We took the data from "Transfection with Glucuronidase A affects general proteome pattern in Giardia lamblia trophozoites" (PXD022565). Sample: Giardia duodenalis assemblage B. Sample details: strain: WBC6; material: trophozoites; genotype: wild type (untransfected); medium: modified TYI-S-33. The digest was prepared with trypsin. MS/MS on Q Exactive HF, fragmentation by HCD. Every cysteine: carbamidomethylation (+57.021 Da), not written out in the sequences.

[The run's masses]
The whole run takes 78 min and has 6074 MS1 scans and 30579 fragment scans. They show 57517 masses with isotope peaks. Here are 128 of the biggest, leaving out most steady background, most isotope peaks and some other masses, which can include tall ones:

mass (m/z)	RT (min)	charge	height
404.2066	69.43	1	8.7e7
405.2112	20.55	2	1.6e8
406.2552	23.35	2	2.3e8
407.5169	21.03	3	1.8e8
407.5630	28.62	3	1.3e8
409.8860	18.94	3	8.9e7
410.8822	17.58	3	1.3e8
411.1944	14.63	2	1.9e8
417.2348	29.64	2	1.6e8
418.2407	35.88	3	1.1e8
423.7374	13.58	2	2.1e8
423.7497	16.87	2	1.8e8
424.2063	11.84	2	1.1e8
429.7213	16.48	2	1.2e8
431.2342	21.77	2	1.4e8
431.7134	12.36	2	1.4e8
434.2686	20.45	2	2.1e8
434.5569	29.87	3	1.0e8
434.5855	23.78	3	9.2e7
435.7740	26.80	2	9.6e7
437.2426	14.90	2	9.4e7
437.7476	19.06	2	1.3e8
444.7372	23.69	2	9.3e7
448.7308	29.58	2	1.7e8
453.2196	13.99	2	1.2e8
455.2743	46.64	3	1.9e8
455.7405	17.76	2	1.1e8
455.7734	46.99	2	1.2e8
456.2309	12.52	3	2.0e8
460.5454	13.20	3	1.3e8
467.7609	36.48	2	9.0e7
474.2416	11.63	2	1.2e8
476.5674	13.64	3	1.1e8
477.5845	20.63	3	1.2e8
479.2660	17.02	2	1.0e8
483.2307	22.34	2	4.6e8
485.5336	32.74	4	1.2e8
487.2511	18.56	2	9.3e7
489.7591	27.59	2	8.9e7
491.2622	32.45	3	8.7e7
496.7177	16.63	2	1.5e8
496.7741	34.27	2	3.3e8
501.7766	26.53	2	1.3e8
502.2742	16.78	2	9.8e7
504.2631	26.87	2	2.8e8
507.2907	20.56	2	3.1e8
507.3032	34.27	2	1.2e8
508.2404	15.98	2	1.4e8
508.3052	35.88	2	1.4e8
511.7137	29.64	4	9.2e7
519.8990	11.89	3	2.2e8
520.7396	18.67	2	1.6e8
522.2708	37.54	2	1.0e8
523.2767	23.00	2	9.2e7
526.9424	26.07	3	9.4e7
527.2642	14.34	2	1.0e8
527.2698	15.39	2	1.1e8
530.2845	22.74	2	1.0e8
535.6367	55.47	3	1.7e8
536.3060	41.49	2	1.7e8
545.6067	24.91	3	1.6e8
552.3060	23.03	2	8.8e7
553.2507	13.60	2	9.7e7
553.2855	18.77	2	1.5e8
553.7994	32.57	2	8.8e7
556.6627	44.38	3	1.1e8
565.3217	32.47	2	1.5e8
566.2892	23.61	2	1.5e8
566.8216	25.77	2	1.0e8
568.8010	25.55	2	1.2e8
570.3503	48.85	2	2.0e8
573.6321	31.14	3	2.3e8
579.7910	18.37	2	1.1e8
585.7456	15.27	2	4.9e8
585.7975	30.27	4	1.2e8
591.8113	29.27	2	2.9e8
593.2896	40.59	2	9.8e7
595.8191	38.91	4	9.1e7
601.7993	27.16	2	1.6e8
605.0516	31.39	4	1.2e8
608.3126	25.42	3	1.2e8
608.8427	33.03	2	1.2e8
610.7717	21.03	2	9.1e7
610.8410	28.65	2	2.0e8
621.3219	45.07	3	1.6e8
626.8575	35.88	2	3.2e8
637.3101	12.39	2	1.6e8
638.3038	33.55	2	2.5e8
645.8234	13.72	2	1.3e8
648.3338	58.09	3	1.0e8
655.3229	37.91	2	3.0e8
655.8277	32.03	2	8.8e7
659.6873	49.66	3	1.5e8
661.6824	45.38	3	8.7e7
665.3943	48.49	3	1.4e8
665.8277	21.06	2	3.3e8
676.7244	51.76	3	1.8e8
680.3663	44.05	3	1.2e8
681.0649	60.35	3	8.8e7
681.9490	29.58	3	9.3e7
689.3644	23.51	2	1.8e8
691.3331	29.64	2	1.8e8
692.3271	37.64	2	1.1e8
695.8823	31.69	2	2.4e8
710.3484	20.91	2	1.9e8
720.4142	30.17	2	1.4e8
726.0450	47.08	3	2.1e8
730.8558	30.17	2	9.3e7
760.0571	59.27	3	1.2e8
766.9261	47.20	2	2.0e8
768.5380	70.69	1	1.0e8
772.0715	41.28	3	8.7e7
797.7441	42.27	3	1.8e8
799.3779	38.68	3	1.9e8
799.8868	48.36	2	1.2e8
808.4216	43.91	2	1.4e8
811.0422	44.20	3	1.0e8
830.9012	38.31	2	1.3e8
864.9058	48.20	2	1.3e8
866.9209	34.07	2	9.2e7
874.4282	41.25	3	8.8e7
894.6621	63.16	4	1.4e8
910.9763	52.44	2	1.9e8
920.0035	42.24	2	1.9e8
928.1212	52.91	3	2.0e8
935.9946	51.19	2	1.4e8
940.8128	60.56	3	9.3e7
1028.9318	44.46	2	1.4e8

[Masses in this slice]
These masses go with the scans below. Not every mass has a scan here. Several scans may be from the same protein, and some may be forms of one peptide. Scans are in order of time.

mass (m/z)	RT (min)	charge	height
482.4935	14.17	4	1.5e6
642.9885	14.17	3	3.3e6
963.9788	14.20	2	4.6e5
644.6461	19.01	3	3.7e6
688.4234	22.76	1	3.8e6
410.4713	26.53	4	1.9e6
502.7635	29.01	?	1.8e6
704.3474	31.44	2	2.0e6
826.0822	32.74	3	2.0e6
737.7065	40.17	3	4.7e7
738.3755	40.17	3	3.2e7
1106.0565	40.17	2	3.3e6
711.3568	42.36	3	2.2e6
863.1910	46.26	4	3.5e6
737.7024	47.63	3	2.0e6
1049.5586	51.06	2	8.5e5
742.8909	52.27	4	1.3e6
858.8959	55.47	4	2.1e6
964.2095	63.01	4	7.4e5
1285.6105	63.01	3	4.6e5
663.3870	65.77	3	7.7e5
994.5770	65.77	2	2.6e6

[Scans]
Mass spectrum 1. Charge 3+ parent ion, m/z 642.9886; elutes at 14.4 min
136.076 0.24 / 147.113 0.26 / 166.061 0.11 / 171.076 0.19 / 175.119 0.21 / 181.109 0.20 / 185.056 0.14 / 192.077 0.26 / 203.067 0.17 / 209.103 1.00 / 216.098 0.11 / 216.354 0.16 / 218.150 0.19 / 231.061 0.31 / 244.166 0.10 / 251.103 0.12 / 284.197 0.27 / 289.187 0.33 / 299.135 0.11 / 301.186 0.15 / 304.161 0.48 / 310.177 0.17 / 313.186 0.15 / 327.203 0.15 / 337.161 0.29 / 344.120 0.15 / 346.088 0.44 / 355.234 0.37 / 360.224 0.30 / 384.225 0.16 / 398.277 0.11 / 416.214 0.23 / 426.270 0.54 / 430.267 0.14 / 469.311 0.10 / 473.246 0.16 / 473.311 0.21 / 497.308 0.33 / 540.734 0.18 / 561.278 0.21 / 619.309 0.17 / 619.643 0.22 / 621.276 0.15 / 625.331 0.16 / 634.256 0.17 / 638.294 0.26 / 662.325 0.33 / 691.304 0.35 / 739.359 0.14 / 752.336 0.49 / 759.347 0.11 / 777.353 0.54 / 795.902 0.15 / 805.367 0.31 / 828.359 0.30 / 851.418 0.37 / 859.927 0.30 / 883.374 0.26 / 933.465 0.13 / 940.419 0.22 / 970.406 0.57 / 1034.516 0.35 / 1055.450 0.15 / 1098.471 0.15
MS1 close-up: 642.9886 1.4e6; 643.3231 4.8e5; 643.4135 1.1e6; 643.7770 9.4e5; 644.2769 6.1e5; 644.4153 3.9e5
ID: AHQIENTVTKNESAQEK
How sure: 0.90
Assigned peaks: y1 (147.113); a2 (181.109); b2 (209.103); b3 (337.161); int NTVT (416.214); int TVTK (430.267); b5-H2O (561.278); y16+++ (619.309); y16+++ 13C (619.643); y13++ (739.359); b7-NH3 (777.353); y14++ (795.902); y7 (805.367); y15-NH3++ (851.418); y15++ (859.927); y8 (933.465); y9 (1034.516)
Another precursor seems to contribute: STQSMNGTSSMR/2 at m/z 643.78, with y1 (175.119); y6 (638.294); y7 (752.336); y8 (883.374); y9 (970.406); y10 (1098.471)

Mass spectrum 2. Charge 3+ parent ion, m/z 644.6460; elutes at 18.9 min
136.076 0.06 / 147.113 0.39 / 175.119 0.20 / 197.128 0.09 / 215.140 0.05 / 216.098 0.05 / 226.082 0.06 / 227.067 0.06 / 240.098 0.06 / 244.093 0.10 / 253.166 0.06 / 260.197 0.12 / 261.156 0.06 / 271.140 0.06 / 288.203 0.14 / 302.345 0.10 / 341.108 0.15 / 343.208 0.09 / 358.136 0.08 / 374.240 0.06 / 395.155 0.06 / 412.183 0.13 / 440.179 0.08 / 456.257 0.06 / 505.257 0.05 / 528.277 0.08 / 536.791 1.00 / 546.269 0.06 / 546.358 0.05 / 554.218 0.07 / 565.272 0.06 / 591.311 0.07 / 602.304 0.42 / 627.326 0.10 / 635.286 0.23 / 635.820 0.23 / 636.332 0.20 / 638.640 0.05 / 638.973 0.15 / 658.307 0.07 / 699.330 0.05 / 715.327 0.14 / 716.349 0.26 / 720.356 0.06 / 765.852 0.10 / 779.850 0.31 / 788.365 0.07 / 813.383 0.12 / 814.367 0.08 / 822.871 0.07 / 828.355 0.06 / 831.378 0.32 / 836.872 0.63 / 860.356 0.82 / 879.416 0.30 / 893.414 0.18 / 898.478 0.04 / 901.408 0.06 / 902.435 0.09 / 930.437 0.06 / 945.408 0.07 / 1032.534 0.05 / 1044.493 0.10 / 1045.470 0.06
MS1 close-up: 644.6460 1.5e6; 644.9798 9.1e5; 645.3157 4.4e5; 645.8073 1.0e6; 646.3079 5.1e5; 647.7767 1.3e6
ID: LRGECEDLRGENENLK
How sure: 0.99
Source protein: Chromosome segregation protein SMC/ coiled-coil protein (QR46_4675, A0A132NNJ6)
Assigned peaks: y1 (147.113); int EN-CO (216.098); int EN-H2O (226.082); int EN (244.093); b2-NH3 (253.166); y2 (260.197); int NEN (358.136); y3 (374.240); b4 (456.257); y9-NH3++ (528.277); y9++ (536.791); b9++ (565.272); p-H2O+++ (638.640); p-NH3+++ (638.973); b11++ (658.307); b12++ (715.327); b13++ (779.850); y14-H2O++ (822.871); b14-NH3++ (828.355); b14++ (836.872); b7 (860.356); b15++ (893.414); y15-NH3++ (901.408)

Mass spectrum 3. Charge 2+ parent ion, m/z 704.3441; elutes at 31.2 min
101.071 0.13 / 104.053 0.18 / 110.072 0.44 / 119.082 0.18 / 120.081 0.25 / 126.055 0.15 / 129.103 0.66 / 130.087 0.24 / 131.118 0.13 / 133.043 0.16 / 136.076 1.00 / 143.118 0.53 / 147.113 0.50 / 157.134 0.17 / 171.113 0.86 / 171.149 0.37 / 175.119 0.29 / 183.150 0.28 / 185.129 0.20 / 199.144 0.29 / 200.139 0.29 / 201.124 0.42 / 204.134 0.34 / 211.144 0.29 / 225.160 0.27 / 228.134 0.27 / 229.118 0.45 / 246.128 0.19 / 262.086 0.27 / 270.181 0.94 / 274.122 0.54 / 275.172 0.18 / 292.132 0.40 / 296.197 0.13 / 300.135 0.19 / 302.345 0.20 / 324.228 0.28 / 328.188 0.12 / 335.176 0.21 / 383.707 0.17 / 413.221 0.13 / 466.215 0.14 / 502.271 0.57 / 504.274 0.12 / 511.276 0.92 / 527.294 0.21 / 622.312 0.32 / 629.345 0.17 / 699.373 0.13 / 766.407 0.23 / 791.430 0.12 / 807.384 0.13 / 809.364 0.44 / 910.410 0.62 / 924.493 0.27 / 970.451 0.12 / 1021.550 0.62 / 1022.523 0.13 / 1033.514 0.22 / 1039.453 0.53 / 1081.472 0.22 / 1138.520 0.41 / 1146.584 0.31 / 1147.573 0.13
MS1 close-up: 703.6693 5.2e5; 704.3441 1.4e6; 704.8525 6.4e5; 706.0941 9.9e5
ID: TCLDQGSLDSALK
How sure: 0.90
Source protein: Chromosome segregation protein SMC (QR46_4085, A0A132NPA7)
Assigned peaks: Q immonium (101.071); y1-H2O (129.103); y1-NH3 (130.087); C(cam) immonium (133.043); y1 (147.113); b2 (262.086); y6-NH3 (629.345); y10 (1033.514); y11 (1146.584)

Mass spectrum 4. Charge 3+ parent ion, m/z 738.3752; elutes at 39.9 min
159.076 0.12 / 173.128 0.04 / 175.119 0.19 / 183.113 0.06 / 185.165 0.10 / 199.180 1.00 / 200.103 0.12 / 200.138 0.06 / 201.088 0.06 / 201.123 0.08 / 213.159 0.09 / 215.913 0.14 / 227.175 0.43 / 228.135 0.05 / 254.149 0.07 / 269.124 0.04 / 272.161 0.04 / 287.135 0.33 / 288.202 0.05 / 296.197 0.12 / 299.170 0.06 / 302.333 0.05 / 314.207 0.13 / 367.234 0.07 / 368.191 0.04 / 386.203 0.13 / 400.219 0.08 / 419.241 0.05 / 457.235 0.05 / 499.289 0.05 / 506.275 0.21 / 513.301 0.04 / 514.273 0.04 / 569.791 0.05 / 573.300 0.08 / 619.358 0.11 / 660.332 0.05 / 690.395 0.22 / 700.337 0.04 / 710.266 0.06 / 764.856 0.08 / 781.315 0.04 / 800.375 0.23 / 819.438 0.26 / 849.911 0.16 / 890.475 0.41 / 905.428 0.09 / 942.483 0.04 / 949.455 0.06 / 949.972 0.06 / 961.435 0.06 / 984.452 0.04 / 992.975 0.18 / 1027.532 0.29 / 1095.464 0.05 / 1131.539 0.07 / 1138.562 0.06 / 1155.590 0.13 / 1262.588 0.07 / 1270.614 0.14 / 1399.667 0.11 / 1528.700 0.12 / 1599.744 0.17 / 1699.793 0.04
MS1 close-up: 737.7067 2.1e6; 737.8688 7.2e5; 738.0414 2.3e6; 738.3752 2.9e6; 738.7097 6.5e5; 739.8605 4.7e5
ID: ILSAQVAEEDQHAEALSMLR isolated at M+2
How sure: 0.99
Assigned peaks: int SA (159.076); int LS-CO (173.128); y1 (175.119); int LS-H2O (183.113); a2 (199.180); int AQ (200.103); int QV-CO (200.138); int AE (201.088); int LS (201.123); b2 (227.175); int QV (228.135); int LSA-H2O (254.149); int SAQ-H2O (269.124); int LSA (272.161); int SAQ (287.135); y2 (288.202); b3-H2O (296.197); int AQV (299.170); b3 (314.207); b4-H2O (367.234); int SAQV (386.203); int LSAQ (400.219); y3 (419.241); y4 (506.275); b5 (513.301); y9++ (514.273); y10-NH3++ (569.791); y5 (619.358); y6 (690.395); y12++ (700.337); y13++ (764.856); y14++ (800.375); y7 (819.438); y15++ (849.911); y8 (890.475); y16-NH3++ (905.428); y17++ (949.455); y18-NH3++ (984.452); y18++ (992.975); y9 (1027.532); y10-NH3 (1138.562); y10 (1155.590); y11 (1270.614); y12 (1399.667); y13 (1528.700); y14 (1599.744)

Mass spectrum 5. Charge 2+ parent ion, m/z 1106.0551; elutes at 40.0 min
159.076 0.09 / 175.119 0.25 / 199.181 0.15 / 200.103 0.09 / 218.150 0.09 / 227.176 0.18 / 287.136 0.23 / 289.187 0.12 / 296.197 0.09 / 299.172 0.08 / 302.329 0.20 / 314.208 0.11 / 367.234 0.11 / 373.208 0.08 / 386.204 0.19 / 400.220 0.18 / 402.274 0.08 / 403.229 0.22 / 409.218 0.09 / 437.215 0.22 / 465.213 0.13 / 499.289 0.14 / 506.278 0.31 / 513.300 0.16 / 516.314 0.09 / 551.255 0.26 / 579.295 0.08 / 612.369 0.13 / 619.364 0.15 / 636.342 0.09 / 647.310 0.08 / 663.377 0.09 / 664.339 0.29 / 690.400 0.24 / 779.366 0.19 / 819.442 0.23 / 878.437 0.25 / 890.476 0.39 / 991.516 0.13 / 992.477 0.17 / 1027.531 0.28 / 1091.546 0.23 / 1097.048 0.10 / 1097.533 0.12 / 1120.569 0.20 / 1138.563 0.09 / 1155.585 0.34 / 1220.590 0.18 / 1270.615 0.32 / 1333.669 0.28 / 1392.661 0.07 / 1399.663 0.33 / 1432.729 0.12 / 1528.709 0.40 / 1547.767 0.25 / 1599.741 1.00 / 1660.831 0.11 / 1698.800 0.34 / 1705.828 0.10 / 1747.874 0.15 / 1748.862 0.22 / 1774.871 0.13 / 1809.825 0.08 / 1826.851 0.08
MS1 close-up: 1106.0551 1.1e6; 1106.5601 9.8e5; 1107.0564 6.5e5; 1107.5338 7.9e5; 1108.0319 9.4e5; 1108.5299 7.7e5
ID: ILSAQVAEEDQHAEALSMLR
How sure: 0.99
Assigned peaks: int SA (159.076); y1 (175.119); a2 (199.181); int AQ (200.103); b2 (227.176); int SAQ (287.136); b3-H2O (296.197); int AQV (299.172); b3 (314.208); b4-H2O (367.234); int SAQV (386.204); int LSAQ (400.220); y4 (506.278); b5 (513.300); b6 (612.369); y5 (619.364); y6 (690.400); y7 (819.442); y8 (890.476); y9 (1027.531); p-H2O++ (1097.048); p-NH3++ (1097.533); y10-NH3 (1138.563); y10 (1155.585); y11 (1270.615); b13 (1392.661); y12 (1399.663); y13 (1528.709); y14 (1599.741); y15 (1698.800); b16 (1705.828); b17-H2O (1774.871); y16-NH3 (1809.825); y16 (1826.851)
Another precursor seems to contribute: LGEHNIDVLEGNEQFINAAK/2 at m/z 1106.06, with y2 (218.150); y3 (289.187); y4 (403.229); b4 (437.215); y5 (516.314); b5 (551.255); y6 (663.377); b6 (664.339); b7 (779.366); b8 (878.437); b9 (991.516); y10 (1091.546); b10 (1120.569); y11 (1220.590); y12 (1333.669); y14 (1547.767)

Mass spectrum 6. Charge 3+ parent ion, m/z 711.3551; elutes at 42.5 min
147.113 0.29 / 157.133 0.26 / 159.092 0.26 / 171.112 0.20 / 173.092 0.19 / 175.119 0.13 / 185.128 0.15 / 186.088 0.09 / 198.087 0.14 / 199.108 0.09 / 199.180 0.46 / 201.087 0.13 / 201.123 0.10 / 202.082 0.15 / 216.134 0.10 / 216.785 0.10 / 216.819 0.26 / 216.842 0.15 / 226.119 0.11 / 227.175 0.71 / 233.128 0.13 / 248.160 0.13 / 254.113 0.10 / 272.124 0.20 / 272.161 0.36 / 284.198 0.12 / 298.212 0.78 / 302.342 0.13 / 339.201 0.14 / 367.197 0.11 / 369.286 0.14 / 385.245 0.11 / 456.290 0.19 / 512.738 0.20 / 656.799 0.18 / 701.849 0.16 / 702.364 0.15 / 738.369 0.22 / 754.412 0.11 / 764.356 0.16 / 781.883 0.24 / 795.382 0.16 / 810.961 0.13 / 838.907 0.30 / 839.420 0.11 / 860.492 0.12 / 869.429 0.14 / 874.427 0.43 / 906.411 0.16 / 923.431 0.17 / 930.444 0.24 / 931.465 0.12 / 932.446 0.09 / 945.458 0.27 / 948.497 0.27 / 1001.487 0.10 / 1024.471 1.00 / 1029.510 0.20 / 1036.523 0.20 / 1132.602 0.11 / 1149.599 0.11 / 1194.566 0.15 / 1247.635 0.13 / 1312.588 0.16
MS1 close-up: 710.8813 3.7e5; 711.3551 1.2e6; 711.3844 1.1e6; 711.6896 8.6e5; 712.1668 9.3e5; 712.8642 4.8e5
ID: EAALANWEDAISEKETNLK
How sure: 0.99
Assigned peaks: y1 (147.113); W immonium (159.092); a2 (173.092); b2 (201.087); b3-H2O (254.113); b3 (272.124); int AIS (272.161); b4-H2O (367.197); y13++ (781.883); y14++ (838.907); y15++ (874.427); y8-NH3 (931.465); y8 (948.497); y10 (1132.602); y11 (1247.635)

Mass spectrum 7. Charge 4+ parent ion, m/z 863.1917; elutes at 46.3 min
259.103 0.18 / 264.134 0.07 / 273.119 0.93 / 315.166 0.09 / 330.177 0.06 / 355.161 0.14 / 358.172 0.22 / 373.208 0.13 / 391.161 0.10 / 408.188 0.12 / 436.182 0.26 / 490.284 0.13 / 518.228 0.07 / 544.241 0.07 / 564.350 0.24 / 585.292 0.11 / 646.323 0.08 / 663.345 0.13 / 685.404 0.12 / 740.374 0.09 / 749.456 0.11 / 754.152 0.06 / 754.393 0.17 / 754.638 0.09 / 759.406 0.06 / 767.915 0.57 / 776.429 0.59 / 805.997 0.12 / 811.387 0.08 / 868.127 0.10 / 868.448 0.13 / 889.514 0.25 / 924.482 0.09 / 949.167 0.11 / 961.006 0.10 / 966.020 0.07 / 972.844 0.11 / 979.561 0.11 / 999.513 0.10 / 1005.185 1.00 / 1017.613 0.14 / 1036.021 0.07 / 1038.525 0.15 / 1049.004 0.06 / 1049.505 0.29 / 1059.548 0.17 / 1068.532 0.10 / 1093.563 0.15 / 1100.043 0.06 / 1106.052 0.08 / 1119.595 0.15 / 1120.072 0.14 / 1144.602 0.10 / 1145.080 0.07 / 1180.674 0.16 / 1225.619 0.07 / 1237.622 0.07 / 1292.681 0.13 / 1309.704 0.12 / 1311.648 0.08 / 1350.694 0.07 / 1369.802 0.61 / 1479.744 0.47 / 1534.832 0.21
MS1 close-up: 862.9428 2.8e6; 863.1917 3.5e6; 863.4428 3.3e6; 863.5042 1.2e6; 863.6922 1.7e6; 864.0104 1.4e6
ID: SGQYPAGSVPLRAEDGSLEPQEYKIPDLYLR isolated at M+1
How sure: 0.90
Assigned peaks: b3 (273.119); int AGSV (315.166); int EPQ (355.161); a4 (408.188); b4 (436.182); int PQEY (518.228); y4 (564.350); int PQEYK (646.323); y6-NH3 (759.406); y12++ (767.915); y6 (776.429); y22+++ (868.127); y7 (889.514); y25+++ (949.167); y16++ (961.006); y26+++ (972.844); y27+++ (1005.185); y8 (1017.613); y28+++ (1059.548); y9 (1180.674); y10-NH3 (1292.681); y10 (1309.704); y12 (1534.832)

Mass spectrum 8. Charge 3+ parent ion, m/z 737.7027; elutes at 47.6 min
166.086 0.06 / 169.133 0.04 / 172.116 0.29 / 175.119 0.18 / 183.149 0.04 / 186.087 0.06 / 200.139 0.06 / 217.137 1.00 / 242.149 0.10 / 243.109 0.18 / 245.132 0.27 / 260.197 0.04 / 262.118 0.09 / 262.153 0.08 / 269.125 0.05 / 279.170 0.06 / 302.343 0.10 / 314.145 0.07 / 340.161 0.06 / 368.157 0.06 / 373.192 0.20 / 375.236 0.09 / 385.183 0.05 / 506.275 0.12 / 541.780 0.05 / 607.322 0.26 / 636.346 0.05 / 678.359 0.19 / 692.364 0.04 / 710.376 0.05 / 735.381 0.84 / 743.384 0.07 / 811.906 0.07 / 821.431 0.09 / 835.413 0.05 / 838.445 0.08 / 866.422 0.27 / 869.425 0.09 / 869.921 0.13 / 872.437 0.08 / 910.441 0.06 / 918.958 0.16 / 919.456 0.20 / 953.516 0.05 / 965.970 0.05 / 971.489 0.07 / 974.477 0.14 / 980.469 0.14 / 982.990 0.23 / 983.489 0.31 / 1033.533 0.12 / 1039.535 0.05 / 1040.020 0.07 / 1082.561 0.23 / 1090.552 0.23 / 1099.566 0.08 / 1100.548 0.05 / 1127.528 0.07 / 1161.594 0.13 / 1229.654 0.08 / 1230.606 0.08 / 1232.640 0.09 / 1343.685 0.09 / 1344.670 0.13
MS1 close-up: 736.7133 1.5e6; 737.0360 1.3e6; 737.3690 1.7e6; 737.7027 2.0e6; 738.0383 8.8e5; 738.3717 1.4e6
ID: MLQVDRPLEFNMGATMLSR isolated at M+2
How sure: 0.99
Assigned peaks: y1 (175.119); a2 (217.137); int LQ (242.149); b2 (245.132); int FN (262.118); y2 (262.153); b3 (373.192); y3 (375.236); y4 (506.275); b9++ (541.780); y5 (607.322); y6 (678.359); y7 (735.381); b6 (743.384); y14++ (811.906); y8 (866.422); y15++ (869.425); y15++ 13C (869.921); y16-NH3++ (910.441); y16++ (918.958); y16++ 13C (919.456); b8 (953.516); b17-NH3++ (965.970); b17++ (974.477); y9 (980.469); y17++ (982.990); y17++ 13C (983.489); y18++ (1039.535); b9 (1082.561); y10 (1127.528); b10 (1229.654); b11 (1343.685)

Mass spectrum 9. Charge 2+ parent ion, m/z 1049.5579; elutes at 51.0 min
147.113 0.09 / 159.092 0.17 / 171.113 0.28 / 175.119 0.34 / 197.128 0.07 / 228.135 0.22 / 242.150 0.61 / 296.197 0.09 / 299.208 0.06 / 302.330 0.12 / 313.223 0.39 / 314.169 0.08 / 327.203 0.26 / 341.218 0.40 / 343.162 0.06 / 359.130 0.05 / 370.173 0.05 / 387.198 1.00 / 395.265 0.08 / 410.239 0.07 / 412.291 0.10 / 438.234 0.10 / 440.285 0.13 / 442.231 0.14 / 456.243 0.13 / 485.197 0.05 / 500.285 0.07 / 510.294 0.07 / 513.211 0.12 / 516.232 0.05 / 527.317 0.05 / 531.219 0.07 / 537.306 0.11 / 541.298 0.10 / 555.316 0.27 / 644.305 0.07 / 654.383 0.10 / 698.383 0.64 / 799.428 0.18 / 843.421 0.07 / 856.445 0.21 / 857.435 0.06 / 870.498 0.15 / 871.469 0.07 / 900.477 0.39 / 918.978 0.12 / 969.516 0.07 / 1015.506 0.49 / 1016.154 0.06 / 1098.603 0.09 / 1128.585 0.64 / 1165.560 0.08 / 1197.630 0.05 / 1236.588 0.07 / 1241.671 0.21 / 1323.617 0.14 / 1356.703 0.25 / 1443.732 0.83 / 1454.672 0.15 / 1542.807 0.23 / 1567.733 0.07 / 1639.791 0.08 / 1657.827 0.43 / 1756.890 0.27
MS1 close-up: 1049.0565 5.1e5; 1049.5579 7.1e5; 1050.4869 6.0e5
ID: IGAVVDVSDIIDTTPTIPDR isolated at M+1
How sure: 0.99
Assigned peaks: b2 (171.113); y1 (175.119); int GAV (228.135); b3 (242.150); a4 (313.223); int VVD (314.169); int GAVV (327.203); b4 (341.218); y3-NH3 (370.173); y3 (387.198); a5 (412.291); b5 (440.285); y4 (500.285); a6 (527.317); b6-H2O (537.306); b6 (555.316); b7 (654.383); y6 (698.383); y7 (799.428); b9 (856.445); y8 (900.477); b10 (969.516); y9 (1015.506); y10 (1128.585); b12 (1197.630); y11 (1241.671); y12 (1356.703); y13 (1443.732); y14 (1542.807); y15 (1657.827); y16 (1756.890)

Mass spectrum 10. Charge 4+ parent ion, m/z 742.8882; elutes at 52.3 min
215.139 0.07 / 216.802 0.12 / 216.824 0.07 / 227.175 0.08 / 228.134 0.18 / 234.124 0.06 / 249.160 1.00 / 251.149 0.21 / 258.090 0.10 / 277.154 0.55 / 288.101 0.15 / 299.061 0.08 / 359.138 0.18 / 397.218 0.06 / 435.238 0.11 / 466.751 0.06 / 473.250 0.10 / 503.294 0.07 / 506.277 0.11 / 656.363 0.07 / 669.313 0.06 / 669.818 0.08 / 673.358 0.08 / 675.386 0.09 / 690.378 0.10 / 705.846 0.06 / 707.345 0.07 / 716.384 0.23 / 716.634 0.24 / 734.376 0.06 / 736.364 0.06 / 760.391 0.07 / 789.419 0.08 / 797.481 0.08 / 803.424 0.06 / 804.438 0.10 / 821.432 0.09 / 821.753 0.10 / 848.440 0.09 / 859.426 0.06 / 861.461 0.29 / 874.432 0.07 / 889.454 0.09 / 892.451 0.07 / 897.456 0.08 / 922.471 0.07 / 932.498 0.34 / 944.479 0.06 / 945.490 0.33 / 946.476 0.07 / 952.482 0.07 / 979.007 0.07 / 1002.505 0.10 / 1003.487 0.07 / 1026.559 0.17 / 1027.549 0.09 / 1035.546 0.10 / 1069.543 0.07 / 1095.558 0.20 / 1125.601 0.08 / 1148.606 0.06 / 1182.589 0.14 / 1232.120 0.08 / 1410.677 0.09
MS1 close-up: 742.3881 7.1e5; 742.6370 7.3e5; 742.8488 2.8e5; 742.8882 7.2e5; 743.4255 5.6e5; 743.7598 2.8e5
ID: IAGYETTIELLRSQNTSLASELSDTQK
How sure: 0.55
Source protein: Chromosome segregation protein SMC (QR46_4085, A0A132NPA7), if the peptide is right
Assigned peaks: y6-H2O (673.358); b7 (736.364); y16-NH3++ (874.432); y26+++ (952.482)

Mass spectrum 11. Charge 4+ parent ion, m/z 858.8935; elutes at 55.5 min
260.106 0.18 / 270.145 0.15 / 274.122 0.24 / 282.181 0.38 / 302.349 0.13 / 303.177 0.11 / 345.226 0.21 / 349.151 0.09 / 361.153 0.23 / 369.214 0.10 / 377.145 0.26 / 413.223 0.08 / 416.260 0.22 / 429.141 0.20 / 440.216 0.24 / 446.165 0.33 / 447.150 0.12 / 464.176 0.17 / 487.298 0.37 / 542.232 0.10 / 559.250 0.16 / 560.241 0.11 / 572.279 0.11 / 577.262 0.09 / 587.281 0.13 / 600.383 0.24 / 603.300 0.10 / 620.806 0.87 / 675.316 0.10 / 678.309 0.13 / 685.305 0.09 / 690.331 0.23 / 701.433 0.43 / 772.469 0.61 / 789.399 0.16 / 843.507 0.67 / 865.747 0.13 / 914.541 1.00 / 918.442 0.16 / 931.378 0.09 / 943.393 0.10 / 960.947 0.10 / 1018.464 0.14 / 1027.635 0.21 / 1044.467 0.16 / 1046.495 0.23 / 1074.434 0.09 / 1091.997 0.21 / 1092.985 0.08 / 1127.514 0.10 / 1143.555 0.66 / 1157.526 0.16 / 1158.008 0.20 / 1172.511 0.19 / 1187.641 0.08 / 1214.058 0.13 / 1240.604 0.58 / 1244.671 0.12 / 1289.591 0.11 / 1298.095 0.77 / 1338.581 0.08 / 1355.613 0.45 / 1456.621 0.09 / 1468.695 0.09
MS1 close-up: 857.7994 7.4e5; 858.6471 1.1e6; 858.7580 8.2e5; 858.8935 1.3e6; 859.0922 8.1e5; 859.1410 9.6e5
ID: DNFSLCVPALMFDVTHDNNPPGAEVSYHQR isolated at M+2
How sure: 0.99
Assigned peaks: int CV (260.106); int LC (274.122); int PAL (282.181); y2 (303.177); a3 (349.151); int SLC (361.153); b3 (377.145); int PALM (413.223); b4-H2O (446.165); b4-NH3 (447.150); b4 (464.176); b5-H2O (559.250); y10++ (572.279); b5 (577.262); y4 (603.300); y11++ (620.806); int PALMFD (675.316); y5 (690.331); y6 (789.399); y23+++ (865.747); y7 (918.442); y17++ (960.947); y18++ (1018.464); y9 (1046.495); y19++ (1091.997); y10 (1143.555); y20++ (1157.526); y21++ (1214.058); y11 (1240.604); y23-NH3++ (1289.591); y23++ (1298.095); y13 (1468.695)

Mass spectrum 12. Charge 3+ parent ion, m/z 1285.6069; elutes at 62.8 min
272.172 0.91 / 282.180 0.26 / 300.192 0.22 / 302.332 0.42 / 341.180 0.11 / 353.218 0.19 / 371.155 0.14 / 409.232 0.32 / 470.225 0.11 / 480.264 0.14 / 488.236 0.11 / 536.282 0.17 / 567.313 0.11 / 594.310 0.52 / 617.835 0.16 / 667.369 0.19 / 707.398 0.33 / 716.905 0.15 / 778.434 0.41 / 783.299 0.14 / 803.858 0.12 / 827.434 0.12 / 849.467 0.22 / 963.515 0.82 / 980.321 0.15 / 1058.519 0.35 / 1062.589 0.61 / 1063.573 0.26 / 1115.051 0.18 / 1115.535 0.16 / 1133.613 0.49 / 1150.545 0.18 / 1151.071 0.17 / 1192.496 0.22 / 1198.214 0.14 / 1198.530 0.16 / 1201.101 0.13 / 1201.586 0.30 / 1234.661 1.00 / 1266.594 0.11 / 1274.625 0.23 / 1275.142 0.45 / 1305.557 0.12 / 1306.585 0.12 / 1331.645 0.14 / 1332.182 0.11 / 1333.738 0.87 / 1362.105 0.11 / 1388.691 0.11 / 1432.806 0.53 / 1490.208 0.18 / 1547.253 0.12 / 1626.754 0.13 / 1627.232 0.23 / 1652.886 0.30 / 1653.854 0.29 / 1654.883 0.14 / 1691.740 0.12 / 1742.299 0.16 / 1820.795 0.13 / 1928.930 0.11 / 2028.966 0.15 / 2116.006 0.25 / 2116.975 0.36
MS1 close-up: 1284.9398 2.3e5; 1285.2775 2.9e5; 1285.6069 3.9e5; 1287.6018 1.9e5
ID: VISATECNDSDIFTAISTCDGYVVTAVNAAINAHPR isolated at M+2
How sure: 0.65
Lower-ranked matches: VISATECN[Deamidated]DSDIFTAISTCDGYVVTAVNAAINAHPR isolated at M+1, 0.30
Assigned peaks, taking the likeliest candidate: y2 (272.172); b3-H2O (282.180); b3 (300.192); b4-H2O (353.218); y3 (409.232); y4 (480.264); y11++ (567.313); y5 (594.310); y12++ (617.835); y13++ (667.369); y6 (707.398); y14++ (716.905); y7 (778.434); y8 (849.467); y9 (963.515); y20++ (1058.519); y10 (1062.589); y21++ (1115.051); y11 (1133.613); b11 (1192.496); y23++ (1201.101); y12 (1234.661); y24++ (1274.625); b12 (1305.557); y13 (1333.738); y26++ (1388.691); y14 (1432.806); y30++ (1626.754); y16 (1652.886); y19 (2028.966); y20 (2116.006)

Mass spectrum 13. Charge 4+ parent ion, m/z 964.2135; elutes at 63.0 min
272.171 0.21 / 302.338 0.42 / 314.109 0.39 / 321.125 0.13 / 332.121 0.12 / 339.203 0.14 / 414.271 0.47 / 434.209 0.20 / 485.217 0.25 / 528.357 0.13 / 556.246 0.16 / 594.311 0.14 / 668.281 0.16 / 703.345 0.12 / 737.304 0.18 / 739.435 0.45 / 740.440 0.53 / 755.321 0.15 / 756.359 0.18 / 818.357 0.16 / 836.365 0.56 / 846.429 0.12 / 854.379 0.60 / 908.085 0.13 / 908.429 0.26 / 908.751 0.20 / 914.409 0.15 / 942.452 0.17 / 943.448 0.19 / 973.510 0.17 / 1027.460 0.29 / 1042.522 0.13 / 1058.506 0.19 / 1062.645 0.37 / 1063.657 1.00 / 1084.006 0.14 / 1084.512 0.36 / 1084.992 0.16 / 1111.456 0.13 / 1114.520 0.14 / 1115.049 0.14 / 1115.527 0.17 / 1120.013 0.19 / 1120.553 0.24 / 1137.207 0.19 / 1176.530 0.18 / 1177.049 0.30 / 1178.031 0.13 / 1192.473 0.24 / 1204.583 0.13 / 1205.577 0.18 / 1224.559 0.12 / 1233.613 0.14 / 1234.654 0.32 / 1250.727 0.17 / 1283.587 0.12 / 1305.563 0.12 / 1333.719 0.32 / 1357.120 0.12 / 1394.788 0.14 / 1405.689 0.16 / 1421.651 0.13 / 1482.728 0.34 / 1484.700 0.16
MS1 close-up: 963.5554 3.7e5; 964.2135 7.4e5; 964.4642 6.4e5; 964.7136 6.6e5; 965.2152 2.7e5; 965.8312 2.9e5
ID: VISATECNDSDIFTAISTCDGYVVTAVNAAINAHPR isolated at M+1
How sure: 0.60
Assigned peaks: y2 (272.171); y5 (594.311); y20++ (1058.506); y21++ (1115.049); b11 (1192.473); y12 (1234.654); b12 (1305.563); y13 (1333.719)

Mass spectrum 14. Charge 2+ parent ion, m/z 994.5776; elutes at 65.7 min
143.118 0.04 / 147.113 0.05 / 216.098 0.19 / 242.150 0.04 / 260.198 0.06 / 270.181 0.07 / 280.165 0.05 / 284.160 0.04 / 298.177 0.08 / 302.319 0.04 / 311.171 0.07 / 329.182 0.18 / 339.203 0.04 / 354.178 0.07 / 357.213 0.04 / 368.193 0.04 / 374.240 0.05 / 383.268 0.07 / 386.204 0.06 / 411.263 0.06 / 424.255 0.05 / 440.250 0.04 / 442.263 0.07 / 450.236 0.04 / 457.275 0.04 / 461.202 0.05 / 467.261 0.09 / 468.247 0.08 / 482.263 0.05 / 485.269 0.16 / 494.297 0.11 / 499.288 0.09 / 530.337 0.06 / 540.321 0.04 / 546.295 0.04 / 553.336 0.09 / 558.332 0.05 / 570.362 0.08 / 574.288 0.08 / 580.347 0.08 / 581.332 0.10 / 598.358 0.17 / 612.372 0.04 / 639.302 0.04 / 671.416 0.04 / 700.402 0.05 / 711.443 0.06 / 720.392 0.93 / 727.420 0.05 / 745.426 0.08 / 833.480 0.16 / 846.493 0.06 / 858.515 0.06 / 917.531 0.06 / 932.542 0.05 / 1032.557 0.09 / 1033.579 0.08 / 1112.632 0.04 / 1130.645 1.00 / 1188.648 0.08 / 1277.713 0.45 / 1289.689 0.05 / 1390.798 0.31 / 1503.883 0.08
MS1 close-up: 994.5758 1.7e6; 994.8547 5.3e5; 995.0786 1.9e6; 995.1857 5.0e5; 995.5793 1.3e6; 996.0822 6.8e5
ID: VGISQILFPTVIPESFLK
How sure: 0.99
Assigned peaks: y1 (147.113); int SQ (216.098); int QI (242.150); y2 (260.198); b3 (270.181); int PTV-H2O (280.165); int PTV (298.177); int ISQ-H2O (311.171); int ISQ (329.182); b4-H2O (339.203); b4 (357.213); int GISQ (386.204); int PTVI (411.263); int ISQI (442.263); a5 (457.275); int PESF (461.202); b5-H2O (467.261); b5-NH3 (468.247); b5 (485.269); y4 (494.297); a6 (570.362); int PESFL (574.288); b6-H2O (580.347); b6-NH3 (581.332); b6 (598.358); b7 (711.443); y6 (720.392); y7 (833.480); b8 (858.515); y8 (932.542); y9 (1033.579); y10-H2O (1112.632); y10 (1130.645); y11 (1277.713); y12 (1390.798); y13 (1503.883)
Another precursor seems to contribute: QGSSPVYLYAQTVINATGVDAGSVTELLK/3 at m/z 994.52, with y8 (846.493); y9 (917.531); y10 (1032.557); y12 (1188.648); y13 (1289.689)

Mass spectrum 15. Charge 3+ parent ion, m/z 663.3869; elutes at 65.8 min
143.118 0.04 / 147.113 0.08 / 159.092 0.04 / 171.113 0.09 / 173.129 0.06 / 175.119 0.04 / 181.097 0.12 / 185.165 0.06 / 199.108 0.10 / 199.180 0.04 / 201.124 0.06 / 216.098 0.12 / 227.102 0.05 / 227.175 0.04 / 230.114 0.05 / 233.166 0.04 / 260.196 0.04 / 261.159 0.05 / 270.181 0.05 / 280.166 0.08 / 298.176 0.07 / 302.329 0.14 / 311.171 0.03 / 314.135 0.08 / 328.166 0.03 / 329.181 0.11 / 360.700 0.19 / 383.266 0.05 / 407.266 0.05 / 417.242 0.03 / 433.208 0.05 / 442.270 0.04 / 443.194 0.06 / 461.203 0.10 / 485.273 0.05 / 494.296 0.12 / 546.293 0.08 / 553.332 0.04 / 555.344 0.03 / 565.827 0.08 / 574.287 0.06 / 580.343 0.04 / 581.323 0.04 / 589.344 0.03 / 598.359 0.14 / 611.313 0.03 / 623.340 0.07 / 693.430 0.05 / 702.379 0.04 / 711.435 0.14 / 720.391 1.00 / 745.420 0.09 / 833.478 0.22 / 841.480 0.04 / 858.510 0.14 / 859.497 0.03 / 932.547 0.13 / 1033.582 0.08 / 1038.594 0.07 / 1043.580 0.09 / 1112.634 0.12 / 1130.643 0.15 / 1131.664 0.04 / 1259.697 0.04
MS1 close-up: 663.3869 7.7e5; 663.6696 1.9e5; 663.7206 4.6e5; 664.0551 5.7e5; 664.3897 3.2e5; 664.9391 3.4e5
The same neutral mass as scan 14, in a different charge state and at about the same time. Shared peaks include scan 14's y1, y2, y4, y6, y7, y8, y9 and y10.
ID: VGISQILFPTVIPESFLK
How sure: 0.99
Assigned peaks: int GI-CO (143.118); y1 (147.113); int GI (171.113); int IS-CO (173.129); int PT-H2O (181.097); int PT (199.108); int IL-CO (199.180); int IS (201.124); int SQ (216.098); int PE (227.102); int IL (227.175); int LF-CO (233.166); y2 (260.196); int LF (261.159); b3 (270.181); int PTV-H2O (280.166); int PTV (298.176); int ISQ-H2O (311.171); int PES (314.135); int ISQ (329.181); y6++ (360.700); y3 (407.266); y7++ (417.242); int ISQI (442.270); int PESF (461.203); b5 (485.273); y4 (494.296); y10++ (565.827); int PESFL (574.287); b6-H2O (580.343); b6-NH3 (581.323); b6 (598.359); y5 (623.340); b7-H2O (693.430); y6-H2O (702.379); b7 (711.435); y6 (720.391); y7 (833.478); b8-NH3 (841.480); b8 (858.510); y8 (932.547); y9 (1033.582); b10-H2O (1038.594); y10-H2O (1112.634); y10 (1130.643); y11-H2O (1259.697)

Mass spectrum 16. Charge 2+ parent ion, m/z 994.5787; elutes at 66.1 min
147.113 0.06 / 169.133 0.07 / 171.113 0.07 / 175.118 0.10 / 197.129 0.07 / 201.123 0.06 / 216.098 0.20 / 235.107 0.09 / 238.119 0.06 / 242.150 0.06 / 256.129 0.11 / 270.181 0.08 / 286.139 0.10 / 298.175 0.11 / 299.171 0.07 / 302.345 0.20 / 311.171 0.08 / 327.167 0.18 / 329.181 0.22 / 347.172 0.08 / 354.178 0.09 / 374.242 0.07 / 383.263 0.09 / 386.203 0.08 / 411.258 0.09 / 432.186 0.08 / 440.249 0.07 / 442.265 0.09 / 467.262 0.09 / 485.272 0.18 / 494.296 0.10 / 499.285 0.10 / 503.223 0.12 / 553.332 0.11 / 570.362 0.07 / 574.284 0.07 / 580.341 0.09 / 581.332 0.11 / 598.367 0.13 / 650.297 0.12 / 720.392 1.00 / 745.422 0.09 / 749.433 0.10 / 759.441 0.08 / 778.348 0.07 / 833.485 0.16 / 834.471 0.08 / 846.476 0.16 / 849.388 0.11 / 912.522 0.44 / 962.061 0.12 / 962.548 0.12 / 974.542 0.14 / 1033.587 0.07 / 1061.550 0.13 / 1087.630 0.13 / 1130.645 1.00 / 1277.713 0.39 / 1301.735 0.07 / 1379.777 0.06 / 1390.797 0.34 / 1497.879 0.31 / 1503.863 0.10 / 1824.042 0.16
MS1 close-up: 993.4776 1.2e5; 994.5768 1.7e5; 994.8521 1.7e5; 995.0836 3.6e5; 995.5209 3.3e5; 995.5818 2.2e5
The same precursor as scan 14 and at about the same time. The peaks in common include scan 14's b5, y1, y4, y6, y9, y10, y11 and y12.
ID: VGISQILFPTVIPESFLK
How sure: 0.99
Assigned peaks: y1 (147.113); int GI (171.113); int IS (201.123); int SQ (216.098); int SF (235.107); int QI (242.150); b3 (270.181); int PTV (298.175); int ISQ-H2O (311.171); int ISQ (329.181); int ILF (374.242); int GISQ (386.203); int PTVI (411.258); int ISQI (442.265); b5-H2O (467.262); b5 (485.272); y4 (494.296); int PESFL (574.284); b6-H2O (580.341); b6-NH3 (581.332); y6 (720.392); y9 (1033.587); y10 (1130.645); y11 (1277.713); y12 (1390.797); b17-H2O (1824.042)

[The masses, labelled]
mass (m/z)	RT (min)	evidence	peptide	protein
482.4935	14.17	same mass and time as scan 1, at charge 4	AHQIENTVTKNESAQEK	-
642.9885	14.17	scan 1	AHQIENTVTKNESAQEK	-
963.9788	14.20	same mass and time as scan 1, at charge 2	AHQIENTVTKNESAQEK	-
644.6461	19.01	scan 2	LRGECEDLRGENENLK	Chromosome segregation protein SMC/ coiled-coil protein (A0A132NNJ6)
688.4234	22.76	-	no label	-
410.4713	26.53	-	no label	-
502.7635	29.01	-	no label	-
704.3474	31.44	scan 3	TCLDQGSLDSALK	Chromosome segregation protein SMC (A0A132NPA7)
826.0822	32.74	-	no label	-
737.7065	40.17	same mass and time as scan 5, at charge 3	ILSAQVAEEDQHAEALSMLR	-
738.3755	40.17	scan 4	ILSAQVAEEDQHAEALSMLR isolated at M+2	-
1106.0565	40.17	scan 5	ILSAQVAEEDQHAEALSMLR	-
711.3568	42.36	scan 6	EAALANWEDAISEKETNLK	-
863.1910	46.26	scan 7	SGQYPAGSVPLRAEDGSLEPQEYKIPDLYLR isolated at M+1	-
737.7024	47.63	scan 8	MLQVDRPLEFNMGATMLSR isolated at M+2	-
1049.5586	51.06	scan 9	IGAVVDVSDIIDTTPTIPDR isolated at M+1	-
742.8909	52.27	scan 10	IAGYETTIELLRSQNTSLASELSDTQK (uncertain)	Chromosome segregation protein SMC (A0A132NPA7), if the peptide is right
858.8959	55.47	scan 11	DNFSLCVPALMFDVTHDNNPPGAEVSYHQR isolated at M+2	-
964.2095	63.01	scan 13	VISATECNDSDIFTAISTCDGYVVTAVNAAINAHPR isolated at M+1 (uncertain)	-
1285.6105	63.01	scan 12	VISATECNDSDIFTAISTCDGYVVTAVNAAINAHPR isolated at M+2 (uncertain)	-
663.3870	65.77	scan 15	VGISQILFPTVIPESFLK	-
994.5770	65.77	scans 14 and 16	VGISQILFPTVIPESFLK	-